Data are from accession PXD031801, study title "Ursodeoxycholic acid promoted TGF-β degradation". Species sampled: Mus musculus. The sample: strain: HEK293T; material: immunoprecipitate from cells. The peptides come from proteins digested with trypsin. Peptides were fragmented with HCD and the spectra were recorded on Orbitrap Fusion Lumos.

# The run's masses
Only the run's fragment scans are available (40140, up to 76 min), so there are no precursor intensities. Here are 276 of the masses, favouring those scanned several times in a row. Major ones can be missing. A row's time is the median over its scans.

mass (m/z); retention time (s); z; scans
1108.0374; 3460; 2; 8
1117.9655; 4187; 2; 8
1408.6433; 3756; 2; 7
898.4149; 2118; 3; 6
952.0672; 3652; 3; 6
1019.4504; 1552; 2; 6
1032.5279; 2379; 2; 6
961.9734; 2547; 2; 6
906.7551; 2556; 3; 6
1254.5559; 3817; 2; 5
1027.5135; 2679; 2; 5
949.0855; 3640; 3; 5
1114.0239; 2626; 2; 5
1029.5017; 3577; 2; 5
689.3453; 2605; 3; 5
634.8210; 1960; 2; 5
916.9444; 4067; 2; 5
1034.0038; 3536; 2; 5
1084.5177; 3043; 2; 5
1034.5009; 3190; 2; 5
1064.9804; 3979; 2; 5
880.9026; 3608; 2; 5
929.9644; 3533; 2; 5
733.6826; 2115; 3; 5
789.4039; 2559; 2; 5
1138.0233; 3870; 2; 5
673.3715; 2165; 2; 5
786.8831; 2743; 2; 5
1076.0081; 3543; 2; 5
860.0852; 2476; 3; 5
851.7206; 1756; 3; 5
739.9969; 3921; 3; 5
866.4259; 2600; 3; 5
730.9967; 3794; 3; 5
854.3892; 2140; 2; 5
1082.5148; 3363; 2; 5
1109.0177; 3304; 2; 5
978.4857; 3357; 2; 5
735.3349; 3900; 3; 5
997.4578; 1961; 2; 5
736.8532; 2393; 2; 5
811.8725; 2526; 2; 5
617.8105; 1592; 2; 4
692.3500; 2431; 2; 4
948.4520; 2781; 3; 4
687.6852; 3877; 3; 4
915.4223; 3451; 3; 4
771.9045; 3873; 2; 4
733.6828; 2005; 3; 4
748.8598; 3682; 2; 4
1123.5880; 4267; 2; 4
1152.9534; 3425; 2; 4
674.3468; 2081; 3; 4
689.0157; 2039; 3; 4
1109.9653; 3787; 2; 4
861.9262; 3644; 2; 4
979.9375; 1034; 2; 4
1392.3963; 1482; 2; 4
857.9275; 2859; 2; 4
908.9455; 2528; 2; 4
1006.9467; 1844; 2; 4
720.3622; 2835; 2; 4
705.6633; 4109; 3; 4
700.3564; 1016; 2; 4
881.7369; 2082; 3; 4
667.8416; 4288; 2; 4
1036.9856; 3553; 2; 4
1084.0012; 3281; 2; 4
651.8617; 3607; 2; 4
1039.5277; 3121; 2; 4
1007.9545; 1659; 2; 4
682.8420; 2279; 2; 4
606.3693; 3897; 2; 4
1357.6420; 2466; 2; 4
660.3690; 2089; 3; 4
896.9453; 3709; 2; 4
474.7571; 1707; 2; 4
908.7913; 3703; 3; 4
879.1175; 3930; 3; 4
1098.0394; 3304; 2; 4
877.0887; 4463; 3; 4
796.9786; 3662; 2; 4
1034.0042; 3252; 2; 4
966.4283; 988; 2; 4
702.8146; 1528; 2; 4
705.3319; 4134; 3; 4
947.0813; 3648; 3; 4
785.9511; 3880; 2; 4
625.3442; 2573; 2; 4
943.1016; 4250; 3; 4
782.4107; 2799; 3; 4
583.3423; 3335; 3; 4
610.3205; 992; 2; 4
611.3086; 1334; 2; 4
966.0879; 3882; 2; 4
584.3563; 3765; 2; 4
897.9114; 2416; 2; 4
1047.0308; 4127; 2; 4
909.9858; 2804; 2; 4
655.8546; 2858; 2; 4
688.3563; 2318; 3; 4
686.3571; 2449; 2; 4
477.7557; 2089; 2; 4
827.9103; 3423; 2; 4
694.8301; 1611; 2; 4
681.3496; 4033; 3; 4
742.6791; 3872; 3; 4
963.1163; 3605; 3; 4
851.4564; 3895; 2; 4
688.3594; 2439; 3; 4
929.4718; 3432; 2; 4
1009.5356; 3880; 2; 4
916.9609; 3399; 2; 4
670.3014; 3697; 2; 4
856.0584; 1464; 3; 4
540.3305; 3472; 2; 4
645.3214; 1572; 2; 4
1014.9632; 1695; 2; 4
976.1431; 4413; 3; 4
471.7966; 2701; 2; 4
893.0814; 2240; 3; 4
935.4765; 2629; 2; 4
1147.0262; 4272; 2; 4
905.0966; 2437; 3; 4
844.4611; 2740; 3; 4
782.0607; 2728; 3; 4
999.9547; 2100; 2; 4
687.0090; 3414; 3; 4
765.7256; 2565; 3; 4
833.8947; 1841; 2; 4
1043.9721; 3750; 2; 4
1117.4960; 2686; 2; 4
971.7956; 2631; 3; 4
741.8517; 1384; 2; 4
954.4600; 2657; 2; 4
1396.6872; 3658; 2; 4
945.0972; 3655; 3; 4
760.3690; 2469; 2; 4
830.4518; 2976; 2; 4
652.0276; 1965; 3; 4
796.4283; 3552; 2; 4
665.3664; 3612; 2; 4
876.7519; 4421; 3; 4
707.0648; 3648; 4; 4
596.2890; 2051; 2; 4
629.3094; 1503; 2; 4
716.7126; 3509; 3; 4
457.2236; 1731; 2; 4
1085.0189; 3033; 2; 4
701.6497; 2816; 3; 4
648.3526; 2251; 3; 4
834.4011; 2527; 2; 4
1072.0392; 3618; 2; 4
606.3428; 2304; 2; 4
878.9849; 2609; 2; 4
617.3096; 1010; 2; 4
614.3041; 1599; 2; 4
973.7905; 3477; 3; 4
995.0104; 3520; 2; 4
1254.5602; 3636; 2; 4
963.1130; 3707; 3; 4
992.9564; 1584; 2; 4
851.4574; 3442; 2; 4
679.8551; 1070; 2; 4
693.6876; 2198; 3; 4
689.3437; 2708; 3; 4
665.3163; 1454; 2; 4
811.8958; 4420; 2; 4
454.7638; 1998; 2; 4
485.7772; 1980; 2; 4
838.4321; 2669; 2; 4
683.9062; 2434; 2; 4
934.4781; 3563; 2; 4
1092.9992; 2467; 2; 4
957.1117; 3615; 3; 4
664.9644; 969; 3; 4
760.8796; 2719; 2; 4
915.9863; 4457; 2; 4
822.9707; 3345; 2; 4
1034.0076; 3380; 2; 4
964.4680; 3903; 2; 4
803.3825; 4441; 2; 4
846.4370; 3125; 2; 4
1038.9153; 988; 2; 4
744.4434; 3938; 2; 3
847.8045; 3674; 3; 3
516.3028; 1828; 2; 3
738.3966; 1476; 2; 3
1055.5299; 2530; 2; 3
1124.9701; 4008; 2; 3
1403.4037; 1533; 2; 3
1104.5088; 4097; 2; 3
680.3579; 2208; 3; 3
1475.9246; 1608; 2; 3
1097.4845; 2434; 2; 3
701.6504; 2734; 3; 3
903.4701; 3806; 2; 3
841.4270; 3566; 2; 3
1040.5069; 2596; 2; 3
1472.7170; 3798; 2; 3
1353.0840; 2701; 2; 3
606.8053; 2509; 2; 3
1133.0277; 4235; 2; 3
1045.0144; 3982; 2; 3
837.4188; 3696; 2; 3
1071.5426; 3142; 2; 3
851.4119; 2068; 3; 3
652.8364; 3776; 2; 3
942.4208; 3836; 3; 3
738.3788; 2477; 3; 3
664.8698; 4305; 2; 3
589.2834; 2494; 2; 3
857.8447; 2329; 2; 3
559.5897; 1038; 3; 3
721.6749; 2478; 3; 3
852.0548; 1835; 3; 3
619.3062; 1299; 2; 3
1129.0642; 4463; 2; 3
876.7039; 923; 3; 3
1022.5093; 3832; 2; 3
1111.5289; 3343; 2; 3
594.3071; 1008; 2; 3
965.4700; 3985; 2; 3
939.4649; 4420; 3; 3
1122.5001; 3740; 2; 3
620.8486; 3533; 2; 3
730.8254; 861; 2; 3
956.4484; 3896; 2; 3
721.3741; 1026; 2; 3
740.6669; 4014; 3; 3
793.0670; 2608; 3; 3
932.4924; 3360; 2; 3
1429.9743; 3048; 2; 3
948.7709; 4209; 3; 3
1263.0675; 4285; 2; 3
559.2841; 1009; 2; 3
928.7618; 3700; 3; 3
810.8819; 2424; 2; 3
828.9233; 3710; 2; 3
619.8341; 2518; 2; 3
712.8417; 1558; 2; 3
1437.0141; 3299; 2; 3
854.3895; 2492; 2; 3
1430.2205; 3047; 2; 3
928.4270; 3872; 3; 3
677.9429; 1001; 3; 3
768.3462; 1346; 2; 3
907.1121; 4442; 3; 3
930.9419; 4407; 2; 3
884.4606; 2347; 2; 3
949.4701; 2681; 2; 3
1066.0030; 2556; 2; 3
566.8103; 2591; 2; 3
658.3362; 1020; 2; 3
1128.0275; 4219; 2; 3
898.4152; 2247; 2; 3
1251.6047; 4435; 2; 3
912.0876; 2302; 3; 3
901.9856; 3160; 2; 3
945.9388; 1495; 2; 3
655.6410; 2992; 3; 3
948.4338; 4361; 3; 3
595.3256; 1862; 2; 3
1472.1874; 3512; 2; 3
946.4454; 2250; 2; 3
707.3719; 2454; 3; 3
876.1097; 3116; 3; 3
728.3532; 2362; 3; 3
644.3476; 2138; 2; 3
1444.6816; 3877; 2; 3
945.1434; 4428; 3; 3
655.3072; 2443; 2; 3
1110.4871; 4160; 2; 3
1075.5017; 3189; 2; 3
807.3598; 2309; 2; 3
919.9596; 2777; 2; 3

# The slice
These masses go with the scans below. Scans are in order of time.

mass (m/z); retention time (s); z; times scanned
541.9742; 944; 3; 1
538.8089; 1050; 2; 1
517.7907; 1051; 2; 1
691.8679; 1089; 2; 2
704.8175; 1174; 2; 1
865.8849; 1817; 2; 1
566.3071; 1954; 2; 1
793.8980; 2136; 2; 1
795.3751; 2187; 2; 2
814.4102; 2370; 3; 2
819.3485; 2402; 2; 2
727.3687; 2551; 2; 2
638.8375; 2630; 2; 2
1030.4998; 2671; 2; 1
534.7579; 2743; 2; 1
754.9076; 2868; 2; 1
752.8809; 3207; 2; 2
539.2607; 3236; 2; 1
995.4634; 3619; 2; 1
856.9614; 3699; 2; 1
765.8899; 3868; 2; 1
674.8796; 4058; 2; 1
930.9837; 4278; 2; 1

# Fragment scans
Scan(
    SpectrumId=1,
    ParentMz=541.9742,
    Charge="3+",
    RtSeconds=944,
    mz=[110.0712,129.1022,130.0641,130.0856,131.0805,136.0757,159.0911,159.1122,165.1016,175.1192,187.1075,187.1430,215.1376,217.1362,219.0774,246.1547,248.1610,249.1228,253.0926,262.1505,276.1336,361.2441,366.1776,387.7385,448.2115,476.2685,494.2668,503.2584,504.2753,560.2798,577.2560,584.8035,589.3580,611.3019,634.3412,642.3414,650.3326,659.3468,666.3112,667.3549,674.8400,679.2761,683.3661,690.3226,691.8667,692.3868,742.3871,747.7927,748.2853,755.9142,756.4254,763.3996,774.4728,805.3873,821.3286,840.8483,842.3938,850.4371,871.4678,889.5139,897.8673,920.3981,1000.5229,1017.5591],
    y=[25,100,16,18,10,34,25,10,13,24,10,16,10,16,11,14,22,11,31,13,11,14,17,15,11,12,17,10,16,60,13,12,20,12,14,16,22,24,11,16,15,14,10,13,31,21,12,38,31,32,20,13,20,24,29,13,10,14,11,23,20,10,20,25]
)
Assigned peaks: y2 +TK at 248.1610 | y3 +L at 361.2441 | y4 +D at 476.2685 | y5 +L at 589.3580 | y7 +GK at 774.4728 | y7++ at 387.7385 | y9 +QN(deam) at 1017.5591 | y12++ +DHI at 691.8667 | y13++ +K at 755.9142 | y13+++ at 504.2753 | b4 at 494.2668 | b7 +IQN(deam) at 850.4371 | y1-H2O at 129.1022 | y1-NH3 at 130.0856 | y9-NH3 at 1000.5229 | internal DHI at 366.1776 | immonium H at 110.0712
Putative IDs: {"IKDHIQN(deam)GKLDLTK": "moderate", "IKDHLQN(deam)GKLDLTK": "very weak"}
The sequence fits with Ile and with Leu.

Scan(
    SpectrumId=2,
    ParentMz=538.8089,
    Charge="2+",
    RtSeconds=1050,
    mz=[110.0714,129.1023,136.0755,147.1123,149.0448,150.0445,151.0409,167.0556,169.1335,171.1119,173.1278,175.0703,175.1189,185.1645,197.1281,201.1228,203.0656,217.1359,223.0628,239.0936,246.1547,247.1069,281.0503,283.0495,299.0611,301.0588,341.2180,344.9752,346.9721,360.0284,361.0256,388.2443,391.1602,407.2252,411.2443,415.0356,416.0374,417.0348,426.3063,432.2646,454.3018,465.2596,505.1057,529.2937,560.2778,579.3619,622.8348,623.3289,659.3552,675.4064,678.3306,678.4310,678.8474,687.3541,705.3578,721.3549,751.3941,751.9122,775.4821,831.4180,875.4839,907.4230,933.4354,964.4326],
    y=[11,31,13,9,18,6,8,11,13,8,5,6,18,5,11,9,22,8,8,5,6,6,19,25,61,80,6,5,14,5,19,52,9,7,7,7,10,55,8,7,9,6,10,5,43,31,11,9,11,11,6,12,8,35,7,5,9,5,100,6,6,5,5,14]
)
Assigned peaks: y1 +R at 175.1189 | y4 +YLK at 579.3619 | y5 +V at 678.4310 | y6 +P at 775.4821 | y6++ at 388.2443 | b2 +SD at 203.0656 | a2 at 175.0703 | immonium Y at 136.0755
Putative IDs: {"SDVPVYLKR": "very strong"}

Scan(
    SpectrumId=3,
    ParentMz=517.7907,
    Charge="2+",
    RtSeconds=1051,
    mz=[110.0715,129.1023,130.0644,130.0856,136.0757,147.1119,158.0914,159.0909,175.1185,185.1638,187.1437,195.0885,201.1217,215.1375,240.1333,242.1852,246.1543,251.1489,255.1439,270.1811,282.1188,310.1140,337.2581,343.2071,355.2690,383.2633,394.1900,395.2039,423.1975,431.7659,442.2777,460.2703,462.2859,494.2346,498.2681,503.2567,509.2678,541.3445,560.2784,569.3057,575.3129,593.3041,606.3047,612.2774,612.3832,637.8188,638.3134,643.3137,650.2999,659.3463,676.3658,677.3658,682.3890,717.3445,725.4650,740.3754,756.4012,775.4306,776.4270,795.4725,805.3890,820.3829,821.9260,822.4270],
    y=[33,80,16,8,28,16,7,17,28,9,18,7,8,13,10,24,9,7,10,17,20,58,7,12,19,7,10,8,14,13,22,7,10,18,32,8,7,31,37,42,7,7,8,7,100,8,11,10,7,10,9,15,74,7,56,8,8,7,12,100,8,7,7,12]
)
Assigned peaks: y1 +R at 175.1185 | y3 +AP at 343.2071 | y4 +V at 442.2777 | y5 +V at 541.3445 | y6 +A at 612.3832 | y7 +L at 725.4650 | y8++ +H at 431.7659 | b3 +N(deam)GH at 310.1140 | b4 +L at 423.1975 | b5 +A at 494.2346 | b6 +V at 593.3041 | y1-NH3 at 158.0914 | y2-NH3 at 255.1439 | a3 at 282.1188 | a4 at 395.2039 | internal AVV at 270.1811 | internal LAVV at 383.2633 | immonium H at 110.0715
Putative IDs: {"N(deam)GHLAVVAPR": "very strong"}

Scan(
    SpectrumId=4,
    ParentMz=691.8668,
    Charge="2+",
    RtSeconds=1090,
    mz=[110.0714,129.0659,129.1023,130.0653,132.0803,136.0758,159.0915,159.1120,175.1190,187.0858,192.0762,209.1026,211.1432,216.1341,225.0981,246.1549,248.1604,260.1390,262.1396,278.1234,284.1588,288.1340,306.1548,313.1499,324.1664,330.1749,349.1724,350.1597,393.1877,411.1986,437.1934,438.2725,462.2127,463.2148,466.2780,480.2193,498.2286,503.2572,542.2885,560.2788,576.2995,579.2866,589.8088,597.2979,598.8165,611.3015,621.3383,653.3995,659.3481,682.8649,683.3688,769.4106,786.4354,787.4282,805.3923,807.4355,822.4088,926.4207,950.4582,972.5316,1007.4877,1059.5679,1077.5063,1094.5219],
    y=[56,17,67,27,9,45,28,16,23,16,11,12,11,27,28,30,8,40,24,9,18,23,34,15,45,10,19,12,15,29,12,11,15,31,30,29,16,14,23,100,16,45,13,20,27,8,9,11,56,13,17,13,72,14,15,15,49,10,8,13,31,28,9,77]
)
Assigned peaks: y2 +KD at 262.1396 | y3 +S at 349.1724 | y4 +N at 463.2148 | y5 +L at 576.2995 | y7 +PL at 786.4354 | y9 +SV at 972.5316 | y10 +S at 1059.5679 | y11++ +H at 598.8165 | b3 +SVH at 324.1664 | b4 +S at 411.1986 | b5 +S at 498.2286 | b6 +V at 597.2979 | b8 +PL at 807.4355 | y7-NH3 at 769.4106 | y11-H2O++ at 589.8088 | b3-H2O at 306.1548 | b4-H2O at 393.1877 | b5-H2O at 480.2193 | b6-H2O at 579.2866 | a2 at 159.1120 | p-H2O++ at 682.8649 | internal SVP at 284.1588 | internal NSK at 330.1749 | internal PLLN at 438.2725 | internal PLLNSK at 653.3995 | immonium H at 110.0714 | p-H2O++ 13C at 683.3688
Putative IDs: {"SVHSSVPLLNSKD": "very strong"}

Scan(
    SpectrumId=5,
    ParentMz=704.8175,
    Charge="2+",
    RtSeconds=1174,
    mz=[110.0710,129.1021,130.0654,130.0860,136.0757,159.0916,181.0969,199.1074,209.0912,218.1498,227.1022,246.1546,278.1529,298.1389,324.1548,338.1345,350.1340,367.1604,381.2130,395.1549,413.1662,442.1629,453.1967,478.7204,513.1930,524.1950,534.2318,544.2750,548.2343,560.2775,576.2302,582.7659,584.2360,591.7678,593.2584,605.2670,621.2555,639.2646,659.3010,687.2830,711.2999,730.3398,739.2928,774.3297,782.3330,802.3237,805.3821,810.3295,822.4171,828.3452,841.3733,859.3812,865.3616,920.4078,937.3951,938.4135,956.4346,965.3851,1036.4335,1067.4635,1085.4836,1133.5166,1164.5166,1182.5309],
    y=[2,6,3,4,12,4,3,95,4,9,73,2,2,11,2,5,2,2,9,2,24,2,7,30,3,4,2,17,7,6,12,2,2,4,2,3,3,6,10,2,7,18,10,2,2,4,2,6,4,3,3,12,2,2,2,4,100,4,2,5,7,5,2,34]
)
Assigned peaks: y2 +AK at 218.1498 | y3 +Y at 381.2130 | y4 +Y at 544.2750 | y5 +D at 659.3010 | y6 +A at 730.3398 | y7 +E at 859.3812 | y8 +P at 956.4346 | y8++ at 478.7204 | y9 +E at 1085.4836 | y10 +P at 1182.5309 | y10++ at 591.7678 | b2 +PE at 227.1022 | b3 +P at 324.1548 | b4 +E at 453.1967 | b8 at 865.3616 | y1-H2O at 129.1021 | y1-NH3 at 130.0860 | y7-H2O at 841.3733 | y9-H2O at 1067.4635 | y9-H2O++ at 534.2318 | y10-H2O at 1164.5166 | y10-H2O++ at 582.7659 | b2-H2O at 209.0912 | a2 at 199.1074 | internal PEA at 298.1389 | internal ADY at 350.1340 | internal PEAD at 413.1662 | internal DYY at 442.1629 | internal ADYY at 513.1930 | internal PEADY at 576.2302 | internal PEPEAD at 639.2646 | internal PEADYY at 739.2928 | immonium Y at 136.0757
Putative IDs: {"PEPEPEADYYAK": "very strong"}

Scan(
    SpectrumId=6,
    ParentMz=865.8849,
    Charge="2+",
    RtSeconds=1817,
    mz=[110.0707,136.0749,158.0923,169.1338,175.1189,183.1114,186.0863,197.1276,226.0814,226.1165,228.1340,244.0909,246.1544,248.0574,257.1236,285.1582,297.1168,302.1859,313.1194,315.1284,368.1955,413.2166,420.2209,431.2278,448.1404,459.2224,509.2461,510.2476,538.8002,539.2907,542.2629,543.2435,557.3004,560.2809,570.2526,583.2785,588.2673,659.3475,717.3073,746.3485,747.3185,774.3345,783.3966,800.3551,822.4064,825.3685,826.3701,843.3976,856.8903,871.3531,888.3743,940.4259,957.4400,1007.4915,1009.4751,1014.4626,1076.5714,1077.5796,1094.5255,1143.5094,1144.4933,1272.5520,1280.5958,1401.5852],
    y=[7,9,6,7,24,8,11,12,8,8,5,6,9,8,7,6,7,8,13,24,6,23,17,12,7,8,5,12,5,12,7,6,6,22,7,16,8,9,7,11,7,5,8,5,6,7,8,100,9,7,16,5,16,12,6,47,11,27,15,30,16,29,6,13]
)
Assigned peaks: y1 +R at 175.1189 | y2 +A at 246.1544 | y4 +SS at 420.2209 | y5 +Y at 583.2785 | y6 +Y at 746.3485 | y7 +P at 843.3976 | y8 +N at 957.4400 | y9 +G at 1014.4626 | y10 +E at 1143.5094 | y11 +E at 1272.5520 | y12 +E at 1401.5852 | b4 at 588.2673 | b5 +E at 717.3073 | b6 +G at 774.3345 | b7 +N at 888.3743 | y1-NH3 at 158.0923 | y7-NH3 at 826.3701 | y8-NH3 at 940.4259 | b7-NH3 at 871.3531 | a4 at 560.2809 | p-H2O++ at 856.8903 | immonium Y at 136.0749
Putative IDs: {"(+26)-RFEEEGNPYYSSAR": "strong"}

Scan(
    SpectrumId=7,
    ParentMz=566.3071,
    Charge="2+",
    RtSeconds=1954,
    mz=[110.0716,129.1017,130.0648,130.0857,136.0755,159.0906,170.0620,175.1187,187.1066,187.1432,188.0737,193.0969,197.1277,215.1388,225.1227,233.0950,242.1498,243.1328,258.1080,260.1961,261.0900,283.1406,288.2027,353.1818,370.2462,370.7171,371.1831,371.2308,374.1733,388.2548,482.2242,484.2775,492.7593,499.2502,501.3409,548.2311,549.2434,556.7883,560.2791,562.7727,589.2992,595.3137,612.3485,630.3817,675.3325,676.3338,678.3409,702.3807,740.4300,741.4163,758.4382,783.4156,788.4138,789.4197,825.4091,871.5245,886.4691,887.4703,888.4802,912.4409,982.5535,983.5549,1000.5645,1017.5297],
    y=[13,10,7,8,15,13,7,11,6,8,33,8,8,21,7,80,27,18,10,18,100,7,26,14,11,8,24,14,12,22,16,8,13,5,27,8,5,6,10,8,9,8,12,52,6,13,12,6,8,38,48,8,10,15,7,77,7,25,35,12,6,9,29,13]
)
Assigned peaks: y2 +LK at 260.1961 | y3 +Q at 388.2548 | y4 +I at 501.3409 | y5 +E at 630.3817 | y6 +Q at 758.4382 | y7 +L at 871.5245 | y8 +E at 1000.5645 | b2 +ME at 261.0900 | b3 +L at 374.1733 | y1-H2O at 129.1017 | y1-NH3 at 130.0857 | y3-H2O at 370.2462 | y3-NH3 at 371.2308 | y6-H2O at 740.4300 | y6-NH3 at 741.4163 | y6-H2O++ at 370.7171 | y8-H2O at 982.5535 | a2 at 233.0950 | internal EL-CO at 215.1388 | internal EL-H2O at 225.1227 | internal LQ at 242.1498 | internal EL at 243.1328 | internal QE at 258.1080 | internal LQEI at 484.2775 | internal QEIQ at 499.2502
Putative IDs: {"MELQEIQLK": "weak", "MEIQEIQLK": "weak"}
The sequence fits with Ile and with Leu.

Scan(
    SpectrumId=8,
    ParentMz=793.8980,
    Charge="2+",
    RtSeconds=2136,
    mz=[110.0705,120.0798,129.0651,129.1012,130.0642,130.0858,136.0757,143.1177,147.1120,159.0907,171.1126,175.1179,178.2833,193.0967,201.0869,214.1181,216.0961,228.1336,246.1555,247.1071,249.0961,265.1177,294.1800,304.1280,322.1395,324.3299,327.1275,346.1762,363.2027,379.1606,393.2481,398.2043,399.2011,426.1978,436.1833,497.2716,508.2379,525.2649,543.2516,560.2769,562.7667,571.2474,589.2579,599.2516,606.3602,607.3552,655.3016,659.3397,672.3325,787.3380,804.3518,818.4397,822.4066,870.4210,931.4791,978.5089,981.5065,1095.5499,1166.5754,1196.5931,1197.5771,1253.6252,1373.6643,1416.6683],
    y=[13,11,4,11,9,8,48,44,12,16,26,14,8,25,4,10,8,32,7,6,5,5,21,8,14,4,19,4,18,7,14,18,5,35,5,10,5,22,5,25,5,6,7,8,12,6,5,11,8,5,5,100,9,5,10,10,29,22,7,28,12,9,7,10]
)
Assigned peaks: y1 +K at 147.1120 | y2 +F at 294.1800 | y3 +V at 393.2481 | y5 +NV at 606.3602 | y7 +PD at 818.4397 | y8 +Y at 981.5065 | y9 +N at 1095.5499 | y10 +T at 1196.5931 | y12 +GY at 1416.6683 | b2 +AV at 171.1126 | b3 +G at 228.1336 | y1-H2O at 129.1012 | y1-NH3 at 130.0858 | b6-NH3 at 589.2579 | a2 at 143.1177 | internal NV at 214.1181 | internal TN at 216.0961 | internal YT-H2O at 247.1071 | internal YT at 265.1177 | internal GYT-H2O at 304.1280 | internal GYT at 322.1395 | internal PDN at 327.1275 | internal YTN at 379.1606 | internal PDNV at 426.1978 | internal GYTN at 436.1833 | internal PDNVV at 525.2649 | internal PDNVVF at 672.3325 | immonium F at 120.0798 | immonium Y at 136.0757
Putative IDs: {"AVGYTNYPDNVVFK": "very strong"}

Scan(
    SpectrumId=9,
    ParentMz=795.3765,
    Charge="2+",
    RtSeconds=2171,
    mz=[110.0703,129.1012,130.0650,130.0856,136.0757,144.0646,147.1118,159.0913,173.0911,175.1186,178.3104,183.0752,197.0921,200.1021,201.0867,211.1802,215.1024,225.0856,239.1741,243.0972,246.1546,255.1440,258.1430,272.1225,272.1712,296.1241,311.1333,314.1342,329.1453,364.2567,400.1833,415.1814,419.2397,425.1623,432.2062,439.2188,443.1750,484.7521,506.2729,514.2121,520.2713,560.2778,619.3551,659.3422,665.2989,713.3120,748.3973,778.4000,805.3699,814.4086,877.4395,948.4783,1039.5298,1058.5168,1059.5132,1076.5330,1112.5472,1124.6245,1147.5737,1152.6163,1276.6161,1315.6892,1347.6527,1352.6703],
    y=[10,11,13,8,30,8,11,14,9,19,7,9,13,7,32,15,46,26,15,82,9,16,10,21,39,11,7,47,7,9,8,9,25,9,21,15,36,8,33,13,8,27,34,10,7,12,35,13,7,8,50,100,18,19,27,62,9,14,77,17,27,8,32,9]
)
Assigned peaks: y1 +R at 175.1186 | y2 +P at 272.1712 | y3 +F at 419.2397 | y4 +S at 506.2729 | y5 +L at 619.3551 | y6 +E at 748.3973 | y7 +E at 877.4395 | y7++ at 439.2188 | y8 +A at 948.4783 | y9 +Q at 1076.5330 | y10 +A at 1147.5737 | y11 +E at 1276.6161 | y12 +A at 1347.6527 | b2 +(ac)-AE at 243.0972 | b3 +A at 314.1342 | b4 +E at 443.1750 | b5 +A at 514.2121 | b7 +QA at 713.3120 | y2-NH3 at 255.1440 | y9-H2O at 1058.5168 | y9-NH3 at 1059.5132 | b2-H2O at 225.0856 | b3-H2O at 296.1241 | b4-H2O at 425.1623 | a2 at 215.1024 | a4 at 415.1814 | internal EA-CO at 173.0911 | internal EA-H2O at 183.0752 | internal AQ at 200.1021 | internal EA at 201.0867 | internal AEA at 272.1225 | internal EAQ-H2O at 311.1333 | internal EAQ at 329.1453 | internal AEAQ at 400.1833
Putative IDs: {"(ac)-AEAEAQAEELSFPR": "strong"}

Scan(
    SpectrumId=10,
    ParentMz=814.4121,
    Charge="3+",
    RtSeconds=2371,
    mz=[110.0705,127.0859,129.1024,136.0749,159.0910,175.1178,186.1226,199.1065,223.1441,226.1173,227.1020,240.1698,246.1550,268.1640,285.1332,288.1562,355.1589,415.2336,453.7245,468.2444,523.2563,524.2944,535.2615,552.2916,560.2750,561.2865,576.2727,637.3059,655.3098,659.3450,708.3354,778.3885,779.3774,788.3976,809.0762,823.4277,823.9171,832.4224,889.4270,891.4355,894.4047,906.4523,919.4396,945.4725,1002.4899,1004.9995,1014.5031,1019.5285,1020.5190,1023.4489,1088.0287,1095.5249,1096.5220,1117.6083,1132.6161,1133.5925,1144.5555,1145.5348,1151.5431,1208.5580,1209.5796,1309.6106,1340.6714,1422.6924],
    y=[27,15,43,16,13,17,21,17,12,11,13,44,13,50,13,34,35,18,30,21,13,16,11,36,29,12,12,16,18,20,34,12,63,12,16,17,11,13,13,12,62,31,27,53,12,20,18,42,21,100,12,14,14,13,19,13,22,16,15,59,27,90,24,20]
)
Assigned peaks: y1 +R at 175.1178 | y2 +A at 246.1550 | y4 +NY at 523.2563 | y5 +N at 637.3059 | y6 +A at 708.3354 | y7 +A at 779.3774 | y8 +D at 894.4047 | y9 +E at 1023.4489 | y10 +K at 1151.5431 | y10++ at 576.2727 | y11 +G at 1208.5580 | y12 +T at 1309.6106 | y12++ at 655.3098 | y13 +I at 1422.6924 | y15++ +QL at 832.4224 | y17++ +PE at 945.4725 | b2 +(+26)-QL at 268.1640 | b3 +F at 415.2336 | b4 +H at 552.2916 | b6 +PE at 778.3885 | b7 +Q at 906.4523 | b7++ at 453.7245 | b8 +L at 1019.5285 | b9 +I at 1132.6161 | y15-NH3++ at 823.9171 | y18-H2O++ at 1004.9995 | b4-NH3 at 535.2615 | b7-NH3 at 889.4270 | b8-NH3 at 1002.4899 | a1 at 127.0859 | a2 at 240.1698 | a4 at 524.2944 | internal GK at 186.1226 | internal PE-CO at 199.1065 | internal PE at 227.1020 | internal FH at 285.1332 | internal PEQ at 355.1589 | internal PEQL at 468.2444 | immonium H at 110.0705 | immonium Y at 136.0749
Putative IDs: {"(+26)-QLFHPEQLITGKEDAANNYAR": "strong"}

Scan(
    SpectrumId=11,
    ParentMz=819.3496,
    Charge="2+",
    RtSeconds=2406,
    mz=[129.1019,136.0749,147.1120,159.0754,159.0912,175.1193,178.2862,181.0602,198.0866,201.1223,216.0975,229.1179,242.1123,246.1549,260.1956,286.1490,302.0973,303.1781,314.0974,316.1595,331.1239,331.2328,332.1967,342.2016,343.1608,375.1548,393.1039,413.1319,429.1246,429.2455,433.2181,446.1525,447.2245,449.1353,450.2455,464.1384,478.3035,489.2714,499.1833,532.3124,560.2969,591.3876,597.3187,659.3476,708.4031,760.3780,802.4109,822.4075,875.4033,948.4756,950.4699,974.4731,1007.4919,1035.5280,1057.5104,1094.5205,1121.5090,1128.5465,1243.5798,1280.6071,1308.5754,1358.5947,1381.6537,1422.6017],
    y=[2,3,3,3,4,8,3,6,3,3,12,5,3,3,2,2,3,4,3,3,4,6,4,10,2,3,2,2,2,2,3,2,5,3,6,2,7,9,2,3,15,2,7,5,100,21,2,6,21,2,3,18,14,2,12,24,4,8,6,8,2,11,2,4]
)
Assigned peaks: y1 +R at 175.1193 | y2 +Q at 303.1781 | y3 +F at 450.2455 | y4 +F at 597.3187 | y5 +Y at 760.3780 | y6 +D at 875.4033 | y7 +V at 974.4731 | y8 +M(ox) at 1121.5090 | y11 +DDA at 1422.6017 | b2 +SQ at 216.0975 | b3 +D at 331.1239 | b4 +D at 446.1525 | y2-NH3 at 286.1490 | y3-NH3 at 433.2181 | y8-CH4SO at 1057.5104 | y9-CH4SO at 1128.5465 | y10-CH4SO at 1243.5798 | y11-CH4SO at 1358.5947 | b2-H2O at 198.0866 | b3-NH3 at 314.0974 | b4-NH3 at 429.1246 | b5-H2O at 499.1833 | internal DDA at 302.0973 | internal DDAM(ox) at 449.1353 | immonium Y at 136.0749
Putative IDs: {"SQDDAM(ox)VDYFFQR": "very strong"}

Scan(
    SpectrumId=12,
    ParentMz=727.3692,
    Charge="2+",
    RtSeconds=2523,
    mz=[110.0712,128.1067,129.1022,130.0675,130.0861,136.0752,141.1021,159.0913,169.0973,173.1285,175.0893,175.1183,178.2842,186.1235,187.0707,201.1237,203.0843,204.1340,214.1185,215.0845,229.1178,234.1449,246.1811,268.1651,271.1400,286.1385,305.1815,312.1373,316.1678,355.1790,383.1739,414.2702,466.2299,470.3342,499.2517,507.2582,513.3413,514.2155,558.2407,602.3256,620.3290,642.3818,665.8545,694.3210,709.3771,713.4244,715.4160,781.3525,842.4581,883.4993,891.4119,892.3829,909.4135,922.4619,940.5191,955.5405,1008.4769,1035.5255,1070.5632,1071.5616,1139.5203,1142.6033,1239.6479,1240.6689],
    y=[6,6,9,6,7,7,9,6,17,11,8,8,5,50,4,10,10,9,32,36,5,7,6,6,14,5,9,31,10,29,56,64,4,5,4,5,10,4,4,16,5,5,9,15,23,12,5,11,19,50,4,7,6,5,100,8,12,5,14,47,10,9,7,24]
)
Assigned peaks: y1 +R at 175.1183 | y6 at 602.3256 | y7 +L at 715.4160 | y9 +PA at 883.4993 | y10 +G at 940.5191 | y11 +M at 1071.5616 | y12 +A at 1142.6033 | y13 +P at 1239.6479 | y13++ at 620.3290 | b2 +(+26)-MG at 215.0845 | b3 +P at 312.1373 | b4 +A at 383.1739 | b5 +M at 514.2155 | a1 at 130.0675 | a4 at 355.1790 | internal PA-CO at 141.1021 | internal PA at 169.0973 | internal AM-CO at 175.0893 | internal AM at 203.0843
Putative IDs: {"(+26)-MGPAMGPALGAGIER": "strong"}

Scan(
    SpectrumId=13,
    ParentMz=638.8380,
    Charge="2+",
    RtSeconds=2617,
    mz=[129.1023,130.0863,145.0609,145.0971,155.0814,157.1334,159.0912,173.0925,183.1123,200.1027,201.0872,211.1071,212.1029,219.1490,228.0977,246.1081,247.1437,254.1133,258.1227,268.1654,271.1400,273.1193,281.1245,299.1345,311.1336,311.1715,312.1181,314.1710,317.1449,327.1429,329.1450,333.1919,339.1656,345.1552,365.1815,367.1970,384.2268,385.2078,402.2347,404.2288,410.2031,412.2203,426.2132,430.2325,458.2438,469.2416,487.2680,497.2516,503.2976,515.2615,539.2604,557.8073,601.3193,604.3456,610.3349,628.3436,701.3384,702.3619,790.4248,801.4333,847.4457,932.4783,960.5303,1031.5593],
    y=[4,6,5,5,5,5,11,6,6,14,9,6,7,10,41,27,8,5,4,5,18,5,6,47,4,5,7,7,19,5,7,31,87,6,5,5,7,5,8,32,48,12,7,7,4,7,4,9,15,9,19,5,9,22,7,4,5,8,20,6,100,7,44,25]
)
Assigned peaks: y2 +WK at 333.1919 | y3 +A at 404.2288 | y4 +V at 503.2976 | y5 +T at 604.3456 | y6 +W at 790.4248 | y7 +G at 847.4457 | y8 +L at 960.5303 | y9 +A at 1031.5593 | b2 +SG at 145.0609 | b3 +T at 246.1081 | b4 +A at 317.1449 | b5 +L at 430.2325 | y1-H2O at 129.1023 | y1-NH3 at 130.0863 | y10-H2O++ at 557.8073 | b3-H2O at 228.0977 | b4-H2O at 299.1345 | b5-H2O at 412.2203 | b6-H2O at 469.2416 | a5 at 402.2347 | internal TA-CO at 145.0971 | internal TA-H2O at 155.0814 | internal TA at 173.0925 | internal AW at 258.1227 | internal GWT-H2O at 327.1429 | internal GWT at 345.1552 | immonium W at 159.0912
Putative IDs: {"SGTALGWTVAWK": "very strong"}

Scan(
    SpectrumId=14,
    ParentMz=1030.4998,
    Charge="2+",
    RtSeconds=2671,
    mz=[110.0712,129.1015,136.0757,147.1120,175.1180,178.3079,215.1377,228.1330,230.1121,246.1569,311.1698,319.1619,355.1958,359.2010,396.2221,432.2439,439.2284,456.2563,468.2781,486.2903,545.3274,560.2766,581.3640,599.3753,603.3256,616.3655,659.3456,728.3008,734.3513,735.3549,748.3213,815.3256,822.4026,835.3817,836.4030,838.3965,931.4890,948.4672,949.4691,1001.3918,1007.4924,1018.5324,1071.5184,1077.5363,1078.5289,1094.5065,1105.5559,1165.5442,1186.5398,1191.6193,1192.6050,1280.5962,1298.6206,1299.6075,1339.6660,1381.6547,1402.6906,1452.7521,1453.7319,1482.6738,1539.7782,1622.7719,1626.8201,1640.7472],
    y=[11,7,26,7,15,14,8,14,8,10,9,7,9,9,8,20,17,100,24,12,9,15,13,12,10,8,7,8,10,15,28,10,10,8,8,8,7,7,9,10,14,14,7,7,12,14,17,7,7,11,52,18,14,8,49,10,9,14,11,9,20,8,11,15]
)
Assigned peaks: y1 +R at 175.1180 | y3 +PS at 359.2010 | y4 +P at 456.2563 | y5 +F at 603.3256 | y8 +SQL at 931.4890 | y9 +S at 1018.5324 | y10 +S at 1105.5559 | y11 +S at 1192.6050 | y12 +F at 1339.6660 | y13 +L at 1452.7521 | y14 +S at 1539.7782 | y15 +S at 1626.8201 | y4-NH3 at 439.2284
Putative IDs: {"SASSTSSLFSSSSQLFPPSR": "very strong"}

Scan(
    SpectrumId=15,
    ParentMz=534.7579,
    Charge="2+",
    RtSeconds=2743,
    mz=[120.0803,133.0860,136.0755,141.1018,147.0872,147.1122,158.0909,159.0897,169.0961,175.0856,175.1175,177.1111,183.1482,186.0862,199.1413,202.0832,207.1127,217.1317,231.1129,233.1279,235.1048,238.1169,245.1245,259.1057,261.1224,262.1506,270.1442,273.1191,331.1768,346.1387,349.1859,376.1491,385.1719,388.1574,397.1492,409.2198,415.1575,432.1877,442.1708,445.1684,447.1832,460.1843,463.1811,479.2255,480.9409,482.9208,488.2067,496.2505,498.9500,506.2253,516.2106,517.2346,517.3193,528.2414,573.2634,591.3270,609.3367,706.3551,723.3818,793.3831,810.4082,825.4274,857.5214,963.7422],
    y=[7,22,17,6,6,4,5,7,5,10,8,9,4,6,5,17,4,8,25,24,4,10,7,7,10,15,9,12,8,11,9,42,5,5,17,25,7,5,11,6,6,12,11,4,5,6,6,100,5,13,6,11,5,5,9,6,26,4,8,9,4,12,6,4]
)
Assigned peaks: y1 +R at 175.1175 | y2 +S at 262.1506 | y3 +F at 409.2198 | y4 +S at 496.2505 | y5 +I at 609.3367 | y6 +N at 723.3818 | y7 +S at 810.4082 | b2 +(pyro)-QF at 259.1057 | b3 +S at 346.1387 | b4 +N at 460.1843 | b5 +I at 573.2634 | y1-NH3 at 158.0909 | y2-NH3 at 245.1245 | y4-NH3 at 479.2255 | y5-H2O at 591.3270 | y6-NH3 at 706.3551 | y7-NH3 at 793.3831 | b4-H2O at 442.1708 | a2 at 231.1129 | a4 at 432.1877 | internal SN at 202.0832 | immonium F at 120.0803
Putative IDs: {"(pyro)-QFSNISFSR": "very strong"}

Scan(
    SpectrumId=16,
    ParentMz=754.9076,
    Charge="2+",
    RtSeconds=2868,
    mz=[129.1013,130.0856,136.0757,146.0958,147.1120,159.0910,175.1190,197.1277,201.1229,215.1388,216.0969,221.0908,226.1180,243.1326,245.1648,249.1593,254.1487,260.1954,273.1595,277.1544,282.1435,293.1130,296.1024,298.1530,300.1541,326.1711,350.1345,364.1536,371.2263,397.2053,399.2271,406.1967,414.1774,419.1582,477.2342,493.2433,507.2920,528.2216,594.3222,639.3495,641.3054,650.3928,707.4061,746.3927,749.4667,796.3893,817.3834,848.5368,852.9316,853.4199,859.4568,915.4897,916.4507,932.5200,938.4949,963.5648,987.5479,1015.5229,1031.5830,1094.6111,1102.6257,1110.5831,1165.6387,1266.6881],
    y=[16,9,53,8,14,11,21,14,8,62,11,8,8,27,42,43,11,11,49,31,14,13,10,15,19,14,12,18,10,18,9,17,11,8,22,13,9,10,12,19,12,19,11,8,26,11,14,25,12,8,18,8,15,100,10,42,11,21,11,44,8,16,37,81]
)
Assigned peaks: y1 +R at 175.1190 | y5 at 650.3928 | y6 +V at 749.4667 | y7 +V at 848.5368 | y8 +D at 963.5648 | y9 +M at 1094.6111 | y10 +A at 1165.6387 | y11 +T at 1266.6881 | b2 +(ac)-TV at 243.1326 | b3-H2O at 326.1711 | b4-H2O at 397.2053 | a2 at 215.1388 | p-NH3++ at 746.3927 | internal TAMD at 419.1582 | internal DVVY at 477.2342 | immonium Y at 136.0757
Putative IDs: {"(ac)-TVTAMDVVYALKR": "moderate"}

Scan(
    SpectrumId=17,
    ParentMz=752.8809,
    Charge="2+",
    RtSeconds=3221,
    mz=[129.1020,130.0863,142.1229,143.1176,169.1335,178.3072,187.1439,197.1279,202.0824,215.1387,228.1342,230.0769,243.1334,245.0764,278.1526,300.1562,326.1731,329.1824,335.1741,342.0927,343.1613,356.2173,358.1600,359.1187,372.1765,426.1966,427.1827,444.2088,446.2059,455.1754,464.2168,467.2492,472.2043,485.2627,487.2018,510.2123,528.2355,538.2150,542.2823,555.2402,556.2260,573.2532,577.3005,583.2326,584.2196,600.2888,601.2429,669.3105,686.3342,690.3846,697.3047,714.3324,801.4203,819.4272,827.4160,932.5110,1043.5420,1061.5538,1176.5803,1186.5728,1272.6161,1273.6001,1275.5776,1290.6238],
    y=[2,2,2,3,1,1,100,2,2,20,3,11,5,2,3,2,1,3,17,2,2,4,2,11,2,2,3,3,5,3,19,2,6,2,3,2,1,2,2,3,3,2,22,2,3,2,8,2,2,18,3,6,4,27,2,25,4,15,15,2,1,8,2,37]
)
Assigned peaks: y2 +MK at 278.1526 | y3 +G at 335.1741 | y4 +E at 464.2168 | y5 +I at 577.3005 | y6 +I at 690.3846 | y7 +E at 819.4272 | y8 +L at 932.5110 | y9 +E at 1061.5538 | y10 +D at 1176.5803 | y11 +N at 1290.6238 | b2 +TL at 215.1387 | b3 +N at 329.1824 | b4 +D at 444.2088 | b5 +E at 573.2532 | b6 +L at 686.3342 | y1-H2O at 129.1020 | y1-NH3 at 130.0863 | y4-H2O at 446.2059 | y7-H2O at 801.4203 | y9-H2O at 1043.5420 | y11-H2O at 1272.6161 | y11-NH3 at 1273.6001 | b2-H2O at 197.1279 | b4-H2O at 426.1966 | b4-NH3 at 427.1827 | b5-H2O at 555.2402 | b5-NH3 at 556.2260 | b6-NH3 at 669.3105 | a2 at 187.1439 | internal ND-CO at 202.0824 | internal LN at 228.1342 | internal ND at 230.0769 | internal EL at 243.1334 | internal DE at 245.0764 | internal IEG at 300.1562 | internal LND at 343.1613 | internal LEI at 356.2173 | internal DEL at 358.1600 | internal NDE at 359.1187 | internal ELE at 372.1765 | internal LNDE at 472.2043 | internal ELEI at 485.2627 | internal DELE at 487.2018
Putative IDs: {"TLNDELEIIEGMK": "very strong"}

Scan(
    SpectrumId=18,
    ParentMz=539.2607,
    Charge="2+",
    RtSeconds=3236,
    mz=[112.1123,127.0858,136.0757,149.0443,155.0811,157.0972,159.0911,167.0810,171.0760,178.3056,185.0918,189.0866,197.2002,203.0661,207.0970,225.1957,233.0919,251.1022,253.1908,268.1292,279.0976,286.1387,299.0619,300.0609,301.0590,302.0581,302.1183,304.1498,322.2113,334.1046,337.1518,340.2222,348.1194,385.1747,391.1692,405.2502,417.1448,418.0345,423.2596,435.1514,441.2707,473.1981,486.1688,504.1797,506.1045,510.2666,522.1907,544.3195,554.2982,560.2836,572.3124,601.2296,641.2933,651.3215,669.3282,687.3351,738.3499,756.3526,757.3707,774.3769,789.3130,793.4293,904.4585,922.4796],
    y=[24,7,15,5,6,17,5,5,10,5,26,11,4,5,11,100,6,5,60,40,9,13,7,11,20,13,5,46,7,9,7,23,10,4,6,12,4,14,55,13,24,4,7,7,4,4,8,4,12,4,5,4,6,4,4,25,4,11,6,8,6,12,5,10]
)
Assigned peaks: y2 +ST at 207.0970 | y3 +P at 304.1498 | b2 +(+26)-IL at 253.1908 | b3 +S at 340.2222 | b4 +T at 441.2707 | b5 +M at 572.3124 | b6 +D at 687.3351 | y2-H2O at 189.0866 | y3-H2O at 286.1387 | b3-H2O at 322.2113 | b4-H2O at 423.2596 | b5-H2O at 554.2982 | b6-H2O at 669.3282 | b7-H2O at 756.3526 | a1 at 112.1123 | a2 at 225.1957 | a5 at 544.3195 | internal SP-CO at 157.0972 | internal SP-H2O at 167.0810 | internal SP at 185.0918 | internal DS at 203.0661 | internal MDS at 334.1046 | internal TMD at 348.1194 | internal STMD at 435.1514
Putative IDs: {"(+26)-ILSTMDSPST": "strong"}

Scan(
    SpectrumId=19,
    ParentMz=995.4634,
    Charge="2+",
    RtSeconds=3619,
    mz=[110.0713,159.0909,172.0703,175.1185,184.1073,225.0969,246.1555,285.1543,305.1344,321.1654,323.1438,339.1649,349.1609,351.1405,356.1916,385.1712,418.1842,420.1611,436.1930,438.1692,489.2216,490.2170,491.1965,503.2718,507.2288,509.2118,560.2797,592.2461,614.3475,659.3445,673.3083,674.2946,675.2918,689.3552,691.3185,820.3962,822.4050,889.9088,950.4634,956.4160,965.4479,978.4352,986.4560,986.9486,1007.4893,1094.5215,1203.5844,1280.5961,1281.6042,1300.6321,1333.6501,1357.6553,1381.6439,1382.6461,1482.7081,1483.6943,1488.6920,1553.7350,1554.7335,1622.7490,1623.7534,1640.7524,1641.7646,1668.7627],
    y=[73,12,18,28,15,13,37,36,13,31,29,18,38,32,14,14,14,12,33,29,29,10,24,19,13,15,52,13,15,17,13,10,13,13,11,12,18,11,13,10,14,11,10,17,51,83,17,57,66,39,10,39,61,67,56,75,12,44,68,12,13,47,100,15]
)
Assigned peaks: no ion series assigned
Putative IDs: unassigned

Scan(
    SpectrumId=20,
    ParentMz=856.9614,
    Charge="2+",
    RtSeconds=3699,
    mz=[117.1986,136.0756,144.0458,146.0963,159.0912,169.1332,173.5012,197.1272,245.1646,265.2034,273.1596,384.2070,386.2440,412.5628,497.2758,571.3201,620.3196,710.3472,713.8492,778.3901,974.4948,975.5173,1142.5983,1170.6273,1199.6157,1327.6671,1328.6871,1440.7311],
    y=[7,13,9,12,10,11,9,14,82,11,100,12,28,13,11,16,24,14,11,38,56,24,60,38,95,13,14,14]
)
Assigned peaks: y5 at 620.3196 | y7 +GT at 778.3901 | y9 +PV at 974.4948 | y11 +PA at 1142.5983 | y12 +G at 1199.6157 | y13 +Q at 1327.6671 | y14 +L at 1440.7311 | b2 +(+26)-VF at 273.1596 | b3 +L at 386.2440 | b5 +QG at 571.3201 | b4-NH3 at 497.2758 | b10-NH3 at 975.5173 | a2 at 245.1646 | internal PV-CO at 169.1332 | internal PV at 197.1272
Putative IDs: {"(+26)-VFLQGPAPVGTPSFNR": "very weak"}

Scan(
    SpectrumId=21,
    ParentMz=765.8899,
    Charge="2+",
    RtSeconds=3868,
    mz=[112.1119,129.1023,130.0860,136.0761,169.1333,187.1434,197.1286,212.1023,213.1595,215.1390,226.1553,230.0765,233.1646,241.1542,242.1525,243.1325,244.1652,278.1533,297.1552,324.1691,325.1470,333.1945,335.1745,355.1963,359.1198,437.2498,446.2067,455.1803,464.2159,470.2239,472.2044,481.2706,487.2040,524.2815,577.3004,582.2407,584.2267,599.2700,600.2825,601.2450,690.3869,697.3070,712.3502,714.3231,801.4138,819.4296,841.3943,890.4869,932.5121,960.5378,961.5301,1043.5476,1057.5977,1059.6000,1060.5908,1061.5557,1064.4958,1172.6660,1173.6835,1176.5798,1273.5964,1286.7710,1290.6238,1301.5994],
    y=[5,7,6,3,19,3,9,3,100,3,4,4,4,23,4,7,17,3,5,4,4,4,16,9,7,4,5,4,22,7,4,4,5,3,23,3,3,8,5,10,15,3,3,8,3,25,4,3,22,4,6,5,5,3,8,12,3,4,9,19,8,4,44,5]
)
Compared with scan 17, the neutral mass is about 26.02 Da heavier. Recurring here: scan 17's y4, y5, y6, y7, y8, y9, y10 and y11. Shifted by that mass: that scan's b2 to 241.1542, b3 to 355.1963, b4 to 470.2239, b5 to 599.2700, b6 to 712.3502.
Assigned peaks: y2 +MK at 278.1533 | y3 +G at 335.1745 | y4 +E at 464.2159 | y5 +I at 577.3004 | y6 +I at 690.3869 | y7 +E at 819.4296 | y8 +L at 932.5121 | y9 +E at 1061.5557 | y10 +D at 1176.5798 | y11 +N at 1290.6238 | b2 +(+26)-TL at 241.1542 | b3 +N at 355.1963 | b4 +D at 470.2239 | b5 +E at 599.2700 | b6 +L at 712.3502 | b7 +E at 841.3943 | y1-H2O at 129.1023 | y1-NH3 at 130.0860 | y4-H2O at 446.2067 | y7-H2O at 801.4138 | y9-H2O at 1043.5476 | y11-NH3 at 1273.5964 | b5-NH3 at 582.2407 | a2 at 213.1595 | internal EL-CO at 215.1390 | internal ND at 230.0765 | internal EL at 243.1325 | internal NDE at 359.1198 | internal LNDE at 472.2044 | internal DELE at 487.2040
Putative IDs: {"(+26)-TLNDELEIIEGMK": "weak"}

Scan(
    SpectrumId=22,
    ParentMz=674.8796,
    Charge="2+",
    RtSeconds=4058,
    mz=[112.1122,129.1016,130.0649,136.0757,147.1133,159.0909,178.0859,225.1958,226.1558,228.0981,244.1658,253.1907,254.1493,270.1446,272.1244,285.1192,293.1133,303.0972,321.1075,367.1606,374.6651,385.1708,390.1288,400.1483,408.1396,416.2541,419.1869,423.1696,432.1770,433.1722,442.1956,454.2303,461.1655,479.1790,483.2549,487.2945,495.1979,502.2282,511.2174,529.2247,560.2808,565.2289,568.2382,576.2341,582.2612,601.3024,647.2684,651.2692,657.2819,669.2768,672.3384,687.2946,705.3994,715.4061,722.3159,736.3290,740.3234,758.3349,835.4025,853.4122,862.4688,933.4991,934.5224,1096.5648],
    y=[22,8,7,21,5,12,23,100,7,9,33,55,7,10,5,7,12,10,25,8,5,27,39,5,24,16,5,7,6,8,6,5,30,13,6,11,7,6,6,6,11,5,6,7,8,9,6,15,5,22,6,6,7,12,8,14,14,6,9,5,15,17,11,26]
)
Assigned peaks: y1 +K at 147.1133 | y2 +P at 244.1658 | y7 at 715.4061 | y8 +F at 862.4688 | y9 +A at 933.4991 | y10 +Y at 1096.5648 | b2 +(+26)-LL at 253.1907 | b3 +Y at 416.2541 | b4 +A at 487.2945 | b6 +FA at 705.3994 | y1-H2O at 129.1016 | y2-H2O at 226.1558 | a1 at 112.1122 | a2 at 225.1958 | internal AEA at 272.1244 | immonium Y at 136.0757
Putative IDs: {"(+26)-LLYAFAEATVPK": "moderate"}

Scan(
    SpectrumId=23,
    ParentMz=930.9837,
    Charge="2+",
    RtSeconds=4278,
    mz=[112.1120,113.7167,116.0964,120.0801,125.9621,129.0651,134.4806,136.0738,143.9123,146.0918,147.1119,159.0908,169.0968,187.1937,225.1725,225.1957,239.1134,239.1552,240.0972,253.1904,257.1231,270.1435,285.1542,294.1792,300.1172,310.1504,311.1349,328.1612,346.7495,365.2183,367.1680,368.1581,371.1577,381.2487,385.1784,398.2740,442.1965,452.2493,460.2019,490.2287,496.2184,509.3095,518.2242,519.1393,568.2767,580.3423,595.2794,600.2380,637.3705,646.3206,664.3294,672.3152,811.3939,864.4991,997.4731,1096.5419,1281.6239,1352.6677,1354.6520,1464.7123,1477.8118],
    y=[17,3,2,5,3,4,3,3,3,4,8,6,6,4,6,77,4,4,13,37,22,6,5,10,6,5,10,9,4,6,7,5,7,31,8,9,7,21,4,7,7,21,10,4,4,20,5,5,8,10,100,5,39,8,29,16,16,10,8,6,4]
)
Assigned peaks: y1 +K at 147.1119 | y2 +F at 294.1792 | y3 +A at 365.2183 | y4 +S at 452.2493 | y6 +PD at 664.3294 | y7 +F at 811.3939 | y8 +W at 997.4731 | y9 +V at 1096.5419 | y11 +GQ at 1281.6239 | y12 +A at 1352.6677 | b2 +(+26)-II at 253.1904 | b3 +Q at 381.2487 | b4 +Q at 509.3095 | b5 +A at 580.3423 | b6 +G at 637.3705 | b8 +QV at 864.4991 | y6-H2O at 646.3206 | y8-H2O++ at 490.2287 | a1 at 112.1120 | a2 at 225.1957 | internal AG at 129.0651 | internal QQ at 257.1231 | internal GQV at 285.1542 | internal PDS at 300.1172 | internal QQA at 328.1612 | internal PDSA at 371.1577 | internal PDSAF at 518.2242 | immonium F at 120.0801 | immonium W at 159.0908
Putative IDs: {"(+26)-IIQQAGQVWFPDSAFK": "strong"}

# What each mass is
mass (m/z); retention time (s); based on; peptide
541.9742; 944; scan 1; IKDHIQN(deam)GKLDLTK (I or L uncertain)
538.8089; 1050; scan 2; SDVPVYLKR
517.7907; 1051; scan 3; N(deam)GHLAVVAPR
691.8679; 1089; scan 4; SVHSSVPLLNSKD
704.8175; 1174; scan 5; PEPEPEADYYAK
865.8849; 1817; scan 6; (+26)-RFEEEGNPYYSSAR
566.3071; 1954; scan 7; MELQEIQLK (I or L uncertain)
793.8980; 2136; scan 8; AVGYTNYPDNVVFK
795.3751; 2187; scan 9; (ac)-AEAEAQAEELSFPR
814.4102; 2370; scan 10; (+26)-QLFHPEQLITGKEDAANNYAR
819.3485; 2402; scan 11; SQDDAM(ox)VDYFFQR
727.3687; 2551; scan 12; (+26)-MGPAMGPALGAGIER
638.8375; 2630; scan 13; SGTALGWTVAWK
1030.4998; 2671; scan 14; SASSTSSLFSSSSQLFPPSR
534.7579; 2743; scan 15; (pyro)-QFSNISFSR
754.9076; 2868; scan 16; (ac)-TVTAMDVVYALKR (uncertain)
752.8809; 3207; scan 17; TLNDELEIIEGMK
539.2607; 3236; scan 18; (+26)-ILSTMDSPST
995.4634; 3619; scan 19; not assigned
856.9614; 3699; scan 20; (+26)-VFLQGPAPVGTPSFNR (only a guess)
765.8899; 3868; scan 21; (+26)-TLNDELEIIEGMK (uncertain)
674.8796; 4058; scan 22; (+26)-LLYAFAEATVPK (uncertain)
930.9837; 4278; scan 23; (+26)-IIQQAGQVWFPDSAFK